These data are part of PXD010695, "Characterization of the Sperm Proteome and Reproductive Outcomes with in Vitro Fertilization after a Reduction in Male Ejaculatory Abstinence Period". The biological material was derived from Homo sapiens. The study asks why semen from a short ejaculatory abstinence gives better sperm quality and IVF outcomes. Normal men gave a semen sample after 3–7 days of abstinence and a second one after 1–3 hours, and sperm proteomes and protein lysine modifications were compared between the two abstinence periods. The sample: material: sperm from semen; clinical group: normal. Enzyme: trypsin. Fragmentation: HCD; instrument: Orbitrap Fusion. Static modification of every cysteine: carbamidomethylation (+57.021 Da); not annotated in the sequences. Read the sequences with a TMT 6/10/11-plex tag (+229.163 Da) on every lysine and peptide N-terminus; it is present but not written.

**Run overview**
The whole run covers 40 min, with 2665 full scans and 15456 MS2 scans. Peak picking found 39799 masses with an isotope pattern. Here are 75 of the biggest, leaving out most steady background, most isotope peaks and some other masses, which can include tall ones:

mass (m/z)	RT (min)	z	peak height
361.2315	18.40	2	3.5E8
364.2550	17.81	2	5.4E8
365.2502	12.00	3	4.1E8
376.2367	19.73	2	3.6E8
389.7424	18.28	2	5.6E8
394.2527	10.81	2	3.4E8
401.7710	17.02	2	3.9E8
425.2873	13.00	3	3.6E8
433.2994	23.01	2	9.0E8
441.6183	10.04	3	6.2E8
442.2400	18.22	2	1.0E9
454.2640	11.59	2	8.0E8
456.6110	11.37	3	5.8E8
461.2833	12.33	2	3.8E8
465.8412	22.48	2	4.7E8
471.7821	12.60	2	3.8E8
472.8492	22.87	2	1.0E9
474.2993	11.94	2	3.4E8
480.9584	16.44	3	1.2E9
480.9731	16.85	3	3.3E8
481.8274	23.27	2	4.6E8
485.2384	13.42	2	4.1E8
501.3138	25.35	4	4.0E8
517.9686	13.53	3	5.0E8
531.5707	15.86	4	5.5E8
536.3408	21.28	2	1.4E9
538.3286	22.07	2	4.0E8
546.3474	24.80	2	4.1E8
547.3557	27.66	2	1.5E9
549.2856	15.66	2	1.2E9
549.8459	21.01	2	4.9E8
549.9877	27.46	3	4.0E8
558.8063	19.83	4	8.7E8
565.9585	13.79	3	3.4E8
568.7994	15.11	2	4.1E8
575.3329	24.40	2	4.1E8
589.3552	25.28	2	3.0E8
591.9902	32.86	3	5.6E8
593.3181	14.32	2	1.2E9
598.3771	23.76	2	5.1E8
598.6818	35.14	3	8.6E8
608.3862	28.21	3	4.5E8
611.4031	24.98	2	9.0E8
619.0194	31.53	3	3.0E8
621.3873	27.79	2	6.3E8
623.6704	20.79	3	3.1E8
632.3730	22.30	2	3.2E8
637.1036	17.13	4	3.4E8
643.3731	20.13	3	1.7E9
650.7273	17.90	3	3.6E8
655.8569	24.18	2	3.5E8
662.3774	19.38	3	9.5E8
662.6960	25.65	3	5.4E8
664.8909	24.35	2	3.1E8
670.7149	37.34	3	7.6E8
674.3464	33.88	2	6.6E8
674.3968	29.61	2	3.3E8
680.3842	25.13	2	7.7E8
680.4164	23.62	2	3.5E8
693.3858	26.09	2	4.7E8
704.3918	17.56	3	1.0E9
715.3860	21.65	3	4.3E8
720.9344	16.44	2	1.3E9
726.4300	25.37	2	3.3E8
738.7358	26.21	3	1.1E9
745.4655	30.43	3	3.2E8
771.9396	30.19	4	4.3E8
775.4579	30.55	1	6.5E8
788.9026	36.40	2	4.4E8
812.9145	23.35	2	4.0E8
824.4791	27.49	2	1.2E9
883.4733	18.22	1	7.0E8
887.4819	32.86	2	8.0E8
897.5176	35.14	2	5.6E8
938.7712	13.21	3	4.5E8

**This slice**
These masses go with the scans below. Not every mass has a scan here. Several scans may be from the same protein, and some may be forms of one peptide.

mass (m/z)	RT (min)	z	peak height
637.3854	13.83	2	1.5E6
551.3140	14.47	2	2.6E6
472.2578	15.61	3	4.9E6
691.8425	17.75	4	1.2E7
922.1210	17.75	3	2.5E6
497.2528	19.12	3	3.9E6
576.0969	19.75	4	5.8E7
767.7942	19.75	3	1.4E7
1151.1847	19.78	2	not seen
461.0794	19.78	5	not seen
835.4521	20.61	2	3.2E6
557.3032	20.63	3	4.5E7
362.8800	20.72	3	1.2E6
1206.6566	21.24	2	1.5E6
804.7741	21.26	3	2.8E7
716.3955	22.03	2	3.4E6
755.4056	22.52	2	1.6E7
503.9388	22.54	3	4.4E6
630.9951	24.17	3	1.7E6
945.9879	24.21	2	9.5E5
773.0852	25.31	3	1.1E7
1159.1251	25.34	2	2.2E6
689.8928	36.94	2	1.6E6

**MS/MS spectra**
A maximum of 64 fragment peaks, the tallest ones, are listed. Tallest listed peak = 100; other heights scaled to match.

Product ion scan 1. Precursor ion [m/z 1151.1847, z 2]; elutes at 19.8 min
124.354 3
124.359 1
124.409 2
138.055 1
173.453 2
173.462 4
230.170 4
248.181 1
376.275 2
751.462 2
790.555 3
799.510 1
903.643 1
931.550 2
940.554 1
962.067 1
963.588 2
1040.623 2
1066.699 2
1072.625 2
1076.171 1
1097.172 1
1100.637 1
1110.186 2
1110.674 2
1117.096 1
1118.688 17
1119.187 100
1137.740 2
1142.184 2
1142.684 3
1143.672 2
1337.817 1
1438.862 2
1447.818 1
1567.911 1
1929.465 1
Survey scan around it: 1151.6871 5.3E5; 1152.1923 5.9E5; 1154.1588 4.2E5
Assigned peaks: 1119.187 [precursor-64^2] | 230.170 [whole tag] | 790.555 [y3] | 1142.684 [precursor-18^2 isotope] | 1137.740 [y6] | 1438.862 [y9] | 1066.699 [y5] | 1142.184 [precursor-18^2] | 376.275 [y1] | 1447.818 [b9-64] | 903.643 [y4] | 1100.637 [b6-64] | 799.510 [b3-64] | 1337.817 [y8] | 1567.911 [y10]
Potential peptides:
1. M[+15.9949]KETAEAYLGKK - 90%
Source protein: Endoplasmic reticulum chaperone BiP (HSPA5, P11021)

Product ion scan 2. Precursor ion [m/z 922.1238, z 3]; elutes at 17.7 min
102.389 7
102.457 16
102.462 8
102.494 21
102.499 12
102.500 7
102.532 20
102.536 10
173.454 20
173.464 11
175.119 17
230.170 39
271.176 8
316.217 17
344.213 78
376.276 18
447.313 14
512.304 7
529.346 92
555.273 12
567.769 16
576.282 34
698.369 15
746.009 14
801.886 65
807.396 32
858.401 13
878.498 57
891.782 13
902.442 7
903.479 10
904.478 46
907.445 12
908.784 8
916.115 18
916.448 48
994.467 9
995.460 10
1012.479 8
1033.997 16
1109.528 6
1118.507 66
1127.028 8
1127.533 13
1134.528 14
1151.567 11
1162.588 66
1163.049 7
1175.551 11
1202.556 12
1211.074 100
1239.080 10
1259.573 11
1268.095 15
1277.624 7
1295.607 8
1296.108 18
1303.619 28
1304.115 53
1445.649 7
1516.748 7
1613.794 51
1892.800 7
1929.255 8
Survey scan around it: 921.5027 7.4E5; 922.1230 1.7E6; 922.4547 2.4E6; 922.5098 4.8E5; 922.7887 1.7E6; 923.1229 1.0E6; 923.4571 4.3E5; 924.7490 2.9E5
Assigned peaks: 1211.074 [y22^2] | 529.346 [y4] | 344.213 [b1] | 1162.588 [y10] | 1118.507 [b19^2] | 801.886 [b13^2] | 1613.794 [y15] | 916.448 [precursor-17^3] | 230.170 [whole tag] | 576.282 [b8^2] | 807.396 [y15^2] | 916.115 [precursor-18^3] | 175.119 [y1] | 316.217 [a1] | 567.769 [b8-17^2] | 1033.997 [y18^2] | 698.369 [b5] | 1134.528 [b8-17] | 1127.533 [y20^2 isotope] | 858.401 [b6] | 1202.556 [y22-17^2] | 1151.567 [b8] | 995.460 [b7] | 1239.080 [b21^2] | 903.479 [y7] | 1127.028 [y20^2] | 271.176 [y2-17] | 1516.748 [y14] | 512.304 [b3] | 1277.624 [y11]
Potential peptides:
1. NPAGECHRPPAADSATCVDLQLR - 99%
Source protein: Carboxypeptidase Z (CPZ, Q66K79)

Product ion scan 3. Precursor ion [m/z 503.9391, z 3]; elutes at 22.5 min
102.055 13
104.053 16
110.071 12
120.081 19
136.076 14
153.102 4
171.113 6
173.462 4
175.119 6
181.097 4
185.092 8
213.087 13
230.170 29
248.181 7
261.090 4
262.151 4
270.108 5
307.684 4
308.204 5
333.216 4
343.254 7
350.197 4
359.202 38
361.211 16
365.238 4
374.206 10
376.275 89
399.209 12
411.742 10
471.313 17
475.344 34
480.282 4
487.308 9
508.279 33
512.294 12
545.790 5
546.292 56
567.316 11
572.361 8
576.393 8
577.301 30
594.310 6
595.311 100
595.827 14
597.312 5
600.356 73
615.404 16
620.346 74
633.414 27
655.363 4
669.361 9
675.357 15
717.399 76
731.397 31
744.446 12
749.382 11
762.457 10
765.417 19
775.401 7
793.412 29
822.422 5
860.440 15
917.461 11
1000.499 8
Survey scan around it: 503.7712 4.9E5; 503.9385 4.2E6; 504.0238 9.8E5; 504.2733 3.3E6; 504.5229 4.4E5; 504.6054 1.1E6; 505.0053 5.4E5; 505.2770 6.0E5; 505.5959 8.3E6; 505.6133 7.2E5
Assigned peaks: 595.311 [b3] | 376.275 [y1] | 717.399 [y4] | 620.346 [y3] | 359.202 [y4^2] | 508.279 [b2] | 577.301 [b3-18] | 793.412 [b5] | 230.170 [whole tag] | 120.081 [imm. F] | 765.417 [a5] | 361.211 [b1] | 104.053 [imm. M] | 213.087 [int PD] | 102.055 [imm. E] | 567.316 [a3] | 487.308 [y2-18] | 185.092 [int SP] | 775.401 [b5-18] | 333.216 [a1] | 480.282 [a2] | 350.197 [y4-18^2]
Potential peptides:
1. MFSPTPDEK - 99%
Source protein: Carboxypeptidase Z (CPZ, Q66K79)

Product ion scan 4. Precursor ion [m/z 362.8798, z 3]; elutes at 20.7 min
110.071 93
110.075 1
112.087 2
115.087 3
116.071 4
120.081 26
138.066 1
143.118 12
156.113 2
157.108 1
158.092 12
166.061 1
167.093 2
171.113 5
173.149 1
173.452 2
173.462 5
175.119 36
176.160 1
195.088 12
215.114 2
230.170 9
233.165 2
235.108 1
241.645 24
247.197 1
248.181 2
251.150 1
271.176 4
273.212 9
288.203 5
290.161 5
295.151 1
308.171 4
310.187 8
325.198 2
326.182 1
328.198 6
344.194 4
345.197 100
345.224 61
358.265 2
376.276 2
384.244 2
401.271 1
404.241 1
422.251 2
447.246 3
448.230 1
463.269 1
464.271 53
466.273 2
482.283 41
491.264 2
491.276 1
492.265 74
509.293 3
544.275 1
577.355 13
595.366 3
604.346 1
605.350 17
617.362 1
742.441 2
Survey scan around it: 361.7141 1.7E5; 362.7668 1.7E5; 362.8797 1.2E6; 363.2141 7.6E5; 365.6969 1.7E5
Assigned peaks: 345.197 [b1] | 110.071 [imm. H] | 492.265 [b2] | 345.224 [y3] | 464.271 [a2] | 482.283 [y4] | 175.119 [y1] | 120.081 [imm. F] | 241.645 [y4^2] | 605.350 [b3] | 577.355 [a3] | 143.118 [int GL-28] | 195.088 [int HG] | 158.092 [y1-17] | 230.170 [whole tag] | 328.198 [y3-17] | 171.113 [int GL] | 288.203 [y2] | 308.171 [int IHG] | 271.176 [y2-17] | 595.366 [y5] | 112.087 [imm. R-17] | 742.441 [y6] | 167.093 [int HG-28] | 251.150 [int IH] | 157.108 [y1-18]
Potential peptides:
1. N[+0.9840]FIHGLR - 99%
Source protein: Carboxypeptidase Z (CPZ, Q66K79)

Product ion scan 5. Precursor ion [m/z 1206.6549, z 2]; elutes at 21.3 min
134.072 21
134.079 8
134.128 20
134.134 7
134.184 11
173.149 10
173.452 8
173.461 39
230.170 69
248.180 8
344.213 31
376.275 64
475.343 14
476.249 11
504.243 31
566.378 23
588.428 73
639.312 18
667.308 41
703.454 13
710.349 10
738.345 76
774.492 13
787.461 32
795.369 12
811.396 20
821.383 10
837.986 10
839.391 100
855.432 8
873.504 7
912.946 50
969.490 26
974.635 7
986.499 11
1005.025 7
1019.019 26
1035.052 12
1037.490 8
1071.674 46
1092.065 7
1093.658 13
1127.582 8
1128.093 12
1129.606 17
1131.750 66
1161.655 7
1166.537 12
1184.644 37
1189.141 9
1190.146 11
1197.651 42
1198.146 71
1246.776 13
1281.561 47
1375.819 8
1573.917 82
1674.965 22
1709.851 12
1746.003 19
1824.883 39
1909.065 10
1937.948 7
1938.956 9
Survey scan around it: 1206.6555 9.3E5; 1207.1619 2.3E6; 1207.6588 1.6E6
Assigned peaks: 839.391 [b5] | 1573.917 [y10] | 738.345 [b4] | 588.428 [y3] | 1198.146 [precursor-17^2] | 230.170 [whole tag] | 1131.750 [y6] | 376.275 [y1] | 912.946 [b12^2] | 1281.561 [b9] | 1197.651 [precursor-18^2] | 667.308 [b3] | 1824.883 [b12] | 787.461 [y10^2] | 504.243 [b2] | 344.213 [b1] | 1019.019 [b14^2] | 969.490 [b13^2] | 1674.965 [y11] | 811.396 [b10-17^2] | 1746.003 [y12] | 639.312 [a3] | 475.343 [y2] | 1246.776 [y7] | 774.492 [y5] | 703.454 [y4] | 1166.537 [b8] | 1709.851 [b11] | 1035.052 [y14^2] | 476.249 [a2] | 1909.065 [y13] | 821.383 [b5-18] | 837.986 [y11^2] | 710.349 [a4] | 855.432 [b11^2] | 1037.490 [b7] | 1375.819 [y8] | 873.504 [y12^2]
Potential peptides:
1. NCYATPTEDKADLVK - 99%
Source protein: Pancreatic secretory granule membrane major glycoprotein GP2 (GP2, P55259)

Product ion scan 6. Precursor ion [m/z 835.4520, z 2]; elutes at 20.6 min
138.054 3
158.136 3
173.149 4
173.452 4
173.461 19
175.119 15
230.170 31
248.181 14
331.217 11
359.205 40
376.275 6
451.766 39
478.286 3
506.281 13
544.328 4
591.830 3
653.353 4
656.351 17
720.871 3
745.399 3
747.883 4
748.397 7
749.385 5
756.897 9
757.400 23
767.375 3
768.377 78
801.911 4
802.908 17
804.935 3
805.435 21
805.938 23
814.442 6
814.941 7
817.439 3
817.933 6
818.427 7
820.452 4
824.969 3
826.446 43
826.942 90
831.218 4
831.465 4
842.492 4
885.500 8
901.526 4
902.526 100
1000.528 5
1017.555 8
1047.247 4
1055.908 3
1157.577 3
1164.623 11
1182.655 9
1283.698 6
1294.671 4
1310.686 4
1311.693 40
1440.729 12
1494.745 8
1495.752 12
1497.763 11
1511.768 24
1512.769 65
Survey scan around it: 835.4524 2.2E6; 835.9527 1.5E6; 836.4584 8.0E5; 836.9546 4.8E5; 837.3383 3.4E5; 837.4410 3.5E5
Assigned peaks: 902.526 [y6] | 826.942 [precursor-17^2] | 768.377 [b4] | 826.446 [precursor-18^2] | 359.205 [y3] | 1311.693 [b7] | 451.766 [y6^2] | 230.170 [whole tag] | 656.351 [b7^2] | 175.119 [y1] | 506.281 [b2] | 1164.623 [y8] | 331.217 [a1] | 1182.655 [b6] | 1017.555 [y7] | 885.500 [y6-17] | 748.397 [b9^2] | 1283.698 [a7] | 1000.528 [y7-17] | 653.353 [b3] | 544.328 [int GKE] | 1294.671 [b7-17] | 478.286 [a2] | 591.830 [b6^2]
Potential peptides:
1. EFFN[+0.9840]GKEPSR - 99%
Source protein: Endoplasmic reticulum chaperone BiP (HSPA5, P11021)

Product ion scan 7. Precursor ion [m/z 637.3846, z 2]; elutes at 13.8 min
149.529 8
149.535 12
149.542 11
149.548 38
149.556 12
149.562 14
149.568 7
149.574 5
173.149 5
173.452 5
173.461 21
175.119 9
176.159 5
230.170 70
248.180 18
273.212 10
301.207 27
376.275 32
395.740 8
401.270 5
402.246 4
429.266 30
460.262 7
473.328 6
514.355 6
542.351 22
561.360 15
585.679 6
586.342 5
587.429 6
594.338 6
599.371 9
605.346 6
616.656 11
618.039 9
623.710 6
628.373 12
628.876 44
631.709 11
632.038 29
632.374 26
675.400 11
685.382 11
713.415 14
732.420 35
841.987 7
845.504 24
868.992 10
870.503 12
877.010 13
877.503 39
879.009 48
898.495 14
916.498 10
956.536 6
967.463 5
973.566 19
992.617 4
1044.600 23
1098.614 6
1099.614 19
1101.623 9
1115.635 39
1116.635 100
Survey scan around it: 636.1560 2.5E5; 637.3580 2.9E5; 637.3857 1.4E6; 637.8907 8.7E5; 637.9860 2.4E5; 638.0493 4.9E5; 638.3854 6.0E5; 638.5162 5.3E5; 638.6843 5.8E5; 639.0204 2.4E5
Assigned peaks: 230.170 [whole tag] | 628.876 [precursor-17^2] | 732.420 [y5] | 376.275 [y1] | 429.266 [b2] | 301.207 [b1] | 845.504 [y6] | 542.351 [b3] | 973.566 [y7] | 561.360 [y3] | 713.415 [b5] | 898.495 [b7] | 870.503 [a7] | 675.400 [y4] | 273.212 [a1] | 599.371 [b4] | 956.536 [y7-17] | 514.355 [a3] | 401.270 [a2]
Potential peptides:
1. AQLGNGQK - 99%
Source protein: Glucose-6-phosphatase 3 (G6PC3, Q9BUM1)

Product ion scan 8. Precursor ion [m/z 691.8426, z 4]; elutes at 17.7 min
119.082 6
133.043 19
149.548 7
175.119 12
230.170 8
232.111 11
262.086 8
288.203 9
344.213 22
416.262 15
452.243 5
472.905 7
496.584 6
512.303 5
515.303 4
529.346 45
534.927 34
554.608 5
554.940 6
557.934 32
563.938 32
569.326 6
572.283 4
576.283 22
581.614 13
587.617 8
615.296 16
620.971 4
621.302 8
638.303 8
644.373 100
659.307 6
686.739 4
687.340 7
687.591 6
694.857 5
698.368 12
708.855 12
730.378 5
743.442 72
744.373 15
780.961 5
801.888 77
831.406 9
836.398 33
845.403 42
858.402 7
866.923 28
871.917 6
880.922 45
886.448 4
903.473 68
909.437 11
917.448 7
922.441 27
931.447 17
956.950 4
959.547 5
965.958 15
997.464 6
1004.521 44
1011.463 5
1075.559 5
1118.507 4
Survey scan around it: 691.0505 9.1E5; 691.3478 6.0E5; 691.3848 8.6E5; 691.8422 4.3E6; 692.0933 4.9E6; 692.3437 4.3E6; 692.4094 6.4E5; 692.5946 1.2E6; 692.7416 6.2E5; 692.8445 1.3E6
The same neutral mass as scan 2, at another charge and at about the same time. Shared peaks include scan 2's b5, b6, b8^2, b13^2, b19^2, y1, y4 and y7.
Assigned peaks: 644.373 [y5] | 801.888 [b13^2] | 743.442 [y6] | 903.473 [y7] | 529.346 [y4] | 880.922 [b15^2] | 1004.521 [y8] | 845.403 [b14^2] | 534.927 [b13^3] | 836.398 [b14-18^2] | 563.938 [b14^3] | 922.441 [b16-18^2] | 576.283 [b8^2] | 344.213 [b1] | 133.043 [imm. C(cam)] | 931.447 [b16^2] | 416.262 [y3] | 744.373 [b12^2] | 698.368 [b5] | 175.119 [y1] | 708.855 [b11^2] | 288.203 [y2] | 262.086 [int TC] | 230.170 [whole tag] | 587.617 [b15^3] | 621.302 [b16^3] | 472.905 [b11^3] | 858.402 [b6] | 687.340 [precursor-18^4] | 569.326 [b4] | 687.591 [precursor-17^4] | 496.584 [b12^3] | 871.917 [b15-18^2] | 512.303 [b3] | 1011.463 [b17^2] | 452.243 [y7^2] | 1075.559 [y9] | 886.448 [y7-17] | 1118.507 [b19^2]
Potential peptides:
1. NPAGECHRPPAADSATCVDLQLR - 99%
Source protein: Carboxypeptidase Z (CPZ, Q66K79)

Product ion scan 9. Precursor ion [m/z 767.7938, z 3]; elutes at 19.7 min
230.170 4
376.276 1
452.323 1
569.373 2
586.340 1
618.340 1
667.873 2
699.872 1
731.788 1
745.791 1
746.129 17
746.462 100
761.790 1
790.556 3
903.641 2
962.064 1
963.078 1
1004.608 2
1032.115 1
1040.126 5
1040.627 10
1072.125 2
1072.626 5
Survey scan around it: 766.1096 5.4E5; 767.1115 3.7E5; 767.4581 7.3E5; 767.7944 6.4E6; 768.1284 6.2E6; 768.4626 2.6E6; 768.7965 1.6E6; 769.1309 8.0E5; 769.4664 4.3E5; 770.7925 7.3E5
The same neutral mass as scan 1, at another charge and at about the same time. Recurring here: that scan's y1, y3 and y4.
Assigned peaks: 746.462 [precursor-64^3] | 230.170 [whole tag] | 790.556 [y3] | 569.373 [y6^2] | 903.641 [y4] | 376.276 [y1] | 761.790 [precursor-18^3] | 452.323 [y4^2] | 699.872 [b8^2] | 618.340 [b7^2]
Potential peptides:
1. M[+15.9949]KETAEAYLGKK - 90%
Source protein: Endoplasmic reticulum chaperone BiP (HSPA5, P11021)

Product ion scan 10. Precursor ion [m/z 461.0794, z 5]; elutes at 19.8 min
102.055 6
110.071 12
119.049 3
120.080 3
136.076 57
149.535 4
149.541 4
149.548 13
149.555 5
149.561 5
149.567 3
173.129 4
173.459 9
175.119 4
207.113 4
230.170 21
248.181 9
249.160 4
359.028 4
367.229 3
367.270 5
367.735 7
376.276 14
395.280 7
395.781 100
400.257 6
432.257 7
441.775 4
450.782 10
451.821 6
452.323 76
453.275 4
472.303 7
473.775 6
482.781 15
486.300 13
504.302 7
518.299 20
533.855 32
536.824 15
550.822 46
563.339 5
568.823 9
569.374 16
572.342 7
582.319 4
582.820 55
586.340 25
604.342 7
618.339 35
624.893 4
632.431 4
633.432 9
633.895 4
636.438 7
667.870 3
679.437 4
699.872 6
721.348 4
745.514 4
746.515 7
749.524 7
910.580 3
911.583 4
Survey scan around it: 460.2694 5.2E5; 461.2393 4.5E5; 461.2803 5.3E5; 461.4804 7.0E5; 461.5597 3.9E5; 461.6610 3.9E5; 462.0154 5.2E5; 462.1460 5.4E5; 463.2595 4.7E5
The same neutral mass as scan 9, at another charge and at about the same time. The peaks in common include that scan's b7^2, b8^2, y1, y4^2 and y6^2.
Assigned peaks: 395.781 [y3^2] | 452.323 [y4^2] | 136.076 [imm. Y] | 582.820 [b6^2] | 618.339 [b7^2] | 533.855 [y5^2] | 230.170 [whole tag] | 518.299 [b5^2] | 569.374 [y6^2] | 482.781 [b4^2] | 376.276 [y1] | 432.257 [b3^2] | 367.735 [b2^2] | 102.055 [imm. E] | 699.872 [b8^2] | 473.775 [b4-18^2] | 367.270 [y2^2] | 633.895 [y7^2] | 624.893 [y7-18^2]
Potential peptides:
1. M[+15.9949]KETAEAYLGKK - 99%
Source protein: Endoplasmic reticulum chaperone BiP (HSPA5, P11021)

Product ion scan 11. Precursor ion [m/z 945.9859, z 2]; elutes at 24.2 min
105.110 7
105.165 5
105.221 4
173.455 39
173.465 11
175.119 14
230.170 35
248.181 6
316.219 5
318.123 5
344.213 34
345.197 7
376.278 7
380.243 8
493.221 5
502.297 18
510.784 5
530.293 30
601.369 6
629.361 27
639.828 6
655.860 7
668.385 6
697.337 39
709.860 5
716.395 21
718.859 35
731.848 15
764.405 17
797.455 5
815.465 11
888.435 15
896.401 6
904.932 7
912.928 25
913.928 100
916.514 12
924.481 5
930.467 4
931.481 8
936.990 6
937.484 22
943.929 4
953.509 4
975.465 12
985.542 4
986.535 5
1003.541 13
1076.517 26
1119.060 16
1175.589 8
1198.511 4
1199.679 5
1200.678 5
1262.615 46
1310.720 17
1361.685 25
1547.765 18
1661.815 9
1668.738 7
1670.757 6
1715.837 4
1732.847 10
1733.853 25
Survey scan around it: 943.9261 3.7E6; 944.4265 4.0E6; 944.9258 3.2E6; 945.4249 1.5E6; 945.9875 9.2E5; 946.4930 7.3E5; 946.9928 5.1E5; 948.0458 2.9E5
Assigned peaks: 1262.615 [y12] | 230.170 [whole tag] | 344.213 [b1] | 530.293 [b2] | 629.361 [b3] | 1076.517 [y10] | 1361.685 [y13] | 937.484 [precursor-17^2] | 716.395 [b4] | 502.297 [a2] | 1547.765 [y14] | 888.435 [y8] | 175.119 [y1] | 1003.541 [b7] | 916.514 [b6] | 975.465 [y9] | 815.465 [b5] | 1175.589 [y11] | 601.369 [a3] | 936.990 [precursor-18^2] | 318.123 [y2-17] | 493.221 [y4] | 797.455 [b5-18] | 316.219 [a1]
Potential peptides:
1. NWVSVTSPVQASACR - 99%
Source protein: Pancreatic secretory granule membrane major glycoprotein GP2 (GP2, P55259)

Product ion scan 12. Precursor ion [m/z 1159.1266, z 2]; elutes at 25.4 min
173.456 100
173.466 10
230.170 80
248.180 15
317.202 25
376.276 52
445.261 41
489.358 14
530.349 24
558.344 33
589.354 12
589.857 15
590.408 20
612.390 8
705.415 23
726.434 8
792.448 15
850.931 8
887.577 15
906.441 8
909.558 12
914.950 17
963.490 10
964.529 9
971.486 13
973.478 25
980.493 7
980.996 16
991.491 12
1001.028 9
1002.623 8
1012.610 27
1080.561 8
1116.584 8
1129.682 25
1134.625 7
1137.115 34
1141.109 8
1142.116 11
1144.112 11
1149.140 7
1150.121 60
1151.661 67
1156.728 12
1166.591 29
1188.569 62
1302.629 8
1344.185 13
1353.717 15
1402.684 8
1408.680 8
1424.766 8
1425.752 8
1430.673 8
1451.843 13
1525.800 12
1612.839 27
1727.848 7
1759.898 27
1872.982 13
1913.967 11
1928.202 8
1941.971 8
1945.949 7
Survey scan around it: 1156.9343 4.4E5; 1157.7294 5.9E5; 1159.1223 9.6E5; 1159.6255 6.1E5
Assigned peaks: 230.170 [whole tag] | 1188.569 [b9] | 1150.121 [precursor-18^2] | 376.276 [y1] | 445.261 [b2] | 558.344 [b3] | 1759.898 [y14] | 1612.839 [y13] | 317.202 [b1] | 1129.682 [y8] | 530.349 [a3] | 705.415 [b4] | 590.408 [y3] | 887.577 [y6] | 1353.717 [y10] | 792.448 [b5] | 489.358 [y2] | 1872.982 [y15] | 1525.800 [y12] | 1913.967 [a16] | 964.529 [b7] | 1001.028 [y16^2] | 1424.766 [y11] | 1302.629 [b10] | 1402.684 [a11] | 1430.673 [b11] | 1941.971 [b16] | 1727.848 [b14]
Potential peptides:
1. SQIFSTASDNQPTVTIK + a sodium ion in place of a proton (+21.982 Da) (site open) - 90%
Source protein: Endoplasmic reticulum chaperone BiP (HSPA5, P11021)

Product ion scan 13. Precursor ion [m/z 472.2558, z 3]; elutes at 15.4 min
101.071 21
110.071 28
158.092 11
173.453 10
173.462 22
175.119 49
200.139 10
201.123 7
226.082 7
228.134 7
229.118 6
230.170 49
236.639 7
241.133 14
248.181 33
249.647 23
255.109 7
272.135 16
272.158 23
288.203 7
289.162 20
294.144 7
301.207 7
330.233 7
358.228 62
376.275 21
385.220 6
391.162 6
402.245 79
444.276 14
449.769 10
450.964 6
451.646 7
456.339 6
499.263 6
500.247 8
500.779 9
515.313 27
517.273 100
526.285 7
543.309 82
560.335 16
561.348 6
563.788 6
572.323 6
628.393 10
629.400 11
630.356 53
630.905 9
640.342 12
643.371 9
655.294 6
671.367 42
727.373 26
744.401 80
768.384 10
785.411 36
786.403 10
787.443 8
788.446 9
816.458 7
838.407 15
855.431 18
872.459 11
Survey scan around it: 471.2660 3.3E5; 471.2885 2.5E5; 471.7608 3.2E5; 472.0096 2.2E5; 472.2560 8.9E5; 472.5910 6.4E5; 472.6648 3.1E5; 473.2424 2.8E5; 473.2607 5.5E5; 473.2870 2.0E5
Assigned peaks: 517.273 [y4] | 543.309 [b3] | 744.401 [y6] | 402.245 [y3] | 358.228 [b1] | 630.356 [y5] | 175.119 [y1] | 230.170 [whole tag] | 671.367 [b4] | 785.411 [b5] | 515.313 [a3] | 727.373 [y6-17] | 101.071 [imm. Q] | 289.162 [y2] | 855.431 [y7-17] | 272.135 [y2-17] | 444.276 [a2] | 158.092 [y1-17] | 872.459 [y7] | 200.139 [int NL-28] | 768.384 [b5-17] | 643.371 [a4] | 500.247 [y4-17] | 228.134 [int NL] | 201.123 [int LD-28] | 526.285 [b3-17] | 330.233 [a1] | 229.118 [int LD] | 385.220 [y3-17] | 499.263 [y4-18]
Potential peptides:
1. QNAQNLDLNR - 90%
Source protein: Carboxypeptidase Z (CPZ, Q66K79)

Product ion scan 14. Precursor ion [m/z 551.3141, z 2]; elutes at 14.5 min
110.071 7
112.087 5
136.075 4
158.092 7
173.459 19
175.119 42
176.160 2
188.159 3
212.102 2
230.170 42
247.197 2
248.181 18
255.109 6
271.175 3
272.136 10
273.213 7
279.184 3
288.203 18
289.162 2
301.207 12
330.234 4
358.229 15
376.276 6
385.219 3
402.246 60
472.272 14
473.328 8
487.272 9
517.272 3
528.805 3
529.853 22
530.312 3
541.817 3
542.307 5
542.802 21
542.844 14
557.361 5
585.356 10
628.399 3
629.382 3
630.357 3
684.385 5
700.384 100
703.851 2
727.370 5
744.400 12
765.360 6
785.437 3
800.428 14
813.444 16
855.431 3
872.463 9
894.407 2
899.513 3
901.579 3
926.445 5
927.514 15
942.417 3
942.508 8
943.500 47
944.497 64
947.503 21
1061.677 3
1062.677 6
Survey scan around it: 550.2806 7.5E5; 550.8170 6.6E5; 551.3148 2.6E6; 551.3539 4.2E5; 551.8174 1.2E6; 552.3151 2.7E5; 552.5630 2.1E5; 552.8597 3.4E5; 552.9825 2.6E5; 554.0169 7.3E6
Against scan 13, the neutral mass is about 313.13 Da lighter. The peaks in common include that scan's b1, y1, y2, y3, y4, y5 and y6. Shifted by that mass: that scan's b5 to 472.272 (b2 here).
Assigned peaks: 700.384 [b4] | 402.246 [y3] | 230.170 [whole tag] | 175.119 [y1] | 542.802 [precursor-17^2] | 358.229 [b1] | 927.514 [b6] | 472.272 [b2] | 744.400 [y6] | 272.136 [y2-17] | 585.356 [b3] | 158.092 [y1-17] | 542.307 [precursor-18^2] | 557.361 [a3] | 727.370 [y6-17] | 112.087 [imm. R-17] | 330.234 [a1] | 385.219 [y3-17] | 517.272 [y4] | 899.513 [a6] | 630.357 [y5] | 289.162 [y2]
Potential peptides:
1. QNLDLNR - 60%
2. QNIDINR - 35%
Source protein: Carboxypeptidase Z (CPZ, Q66K79) (or a close relative)

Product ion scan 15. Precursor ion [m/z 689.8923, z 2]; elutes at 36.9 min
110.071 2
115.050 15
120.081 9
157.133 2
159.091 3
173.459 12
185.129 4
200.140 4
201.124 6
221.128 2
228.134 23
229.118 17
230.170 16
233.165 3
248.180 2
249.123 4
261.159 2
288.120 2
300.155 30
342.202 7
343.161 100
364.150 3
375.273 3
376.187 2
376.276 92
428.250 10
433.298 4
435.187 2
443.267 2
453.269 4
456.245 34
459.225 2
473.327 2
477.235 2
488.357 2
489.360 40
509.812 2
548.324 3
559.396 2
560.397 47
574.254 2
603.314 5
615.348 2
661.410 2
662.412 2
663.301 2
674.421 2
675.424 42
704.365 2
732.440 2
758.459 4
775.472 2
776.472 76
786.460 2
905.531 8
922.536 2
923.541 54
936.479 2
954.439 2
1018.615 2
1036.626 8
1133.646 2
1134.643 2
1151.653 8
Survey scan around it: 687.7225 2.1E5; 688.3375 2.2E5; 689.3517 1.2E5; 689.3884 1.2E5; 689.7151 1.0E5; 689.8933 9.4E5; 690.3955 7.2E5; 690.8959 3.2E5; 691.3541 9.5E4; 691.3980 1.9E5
Assigned peaks: none made
Potential peptides: unidentified

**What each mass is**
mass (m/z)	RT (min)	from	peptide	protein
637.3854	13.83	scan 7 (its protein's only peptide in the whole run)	AQLGNGQK	G6PC3 (rests on one peptide)
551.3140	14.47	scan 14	QNLDLNR (I or L uncertain)	CPZ (or a close relative)
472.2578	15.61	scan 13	QNAQNLDLNR	CPZ
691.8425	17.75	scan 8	NPAGECHRPPAADSATCVDLQLR	CPZ
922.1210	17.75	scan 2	NPAGECHRPPAADSATCVDLQLR	CPZ
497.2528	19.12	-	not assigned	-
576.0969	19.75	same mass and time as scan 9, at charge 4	M[+15.9949]KETAEAYLGKK	HSPA5
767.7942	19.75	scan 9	M[+15.9949]KETAEAYLGKK	HSPA5
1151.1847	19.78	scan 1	M[+15.9949]KETAEAYLGKK	HSPA5
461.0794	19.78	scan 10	M[+15.9949]KETAEAYLGKK	HSPA5
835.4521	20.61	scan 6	EFFN[+0.9840]GKEPSR	HSPA5
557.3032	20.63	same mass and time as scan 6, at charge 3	EFFN[+0.9840]GKEPSR	HSPA5
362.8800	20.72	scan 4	N[+0.9840]FIHGLR	CPZ
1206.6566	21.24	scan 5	NCYATPTEDKADLVK	GP2
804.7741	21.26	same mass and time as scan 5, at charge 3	NCYATPTEDKADLVK	GP2
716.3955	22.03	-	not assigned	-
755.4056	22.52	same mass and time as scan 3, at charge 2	MFSPTPDEK	CPZ
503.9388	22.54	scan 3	MFSPTPDEK	CPZ
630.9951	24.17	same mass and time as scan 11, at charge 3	NWVSVTSPVQASACR	GP2
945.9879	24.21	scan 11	NWVSVTSPVQASACR	GP2
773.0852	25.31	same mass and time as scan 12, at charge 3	SQIFSTASDNQPTVTIK plus a sodium ion in place of a proton (+21.982 Da), site not determined	HSPA5
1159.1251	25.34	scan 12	SQIFSTASDNQPTVTIK, carrying a sodium ion in place of a proton (+21.982 Da) at an undetermined site	HSPA5
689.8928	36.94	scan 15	not assigned	-

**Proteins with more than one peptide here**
- Scans 1, 6, 9, 10 and 12: 3 peptides of Endoplasmic reticulum chaperone BiP (HSPA5, P11021). These scans cover residues 153-164, 377-386 and 448-464 of its 654 residues.
- Scans 2, 3, 4, 8, 13 and 14: 5 peptides of Carboxypeptidase Z (CPZ, Q66K79). These scans cover residues 27-49, 314-323, 401-409 and 590-596 of its 652 residues. 1 of the peptides could also come from a close relative.
- Scans 5 and 11: 2 peptides of Pancreatic secretory granule membrane major glycoprotein GP2 (GP2, P55259). These scans cover residues 271-285 and 400-414 of its 537 residues.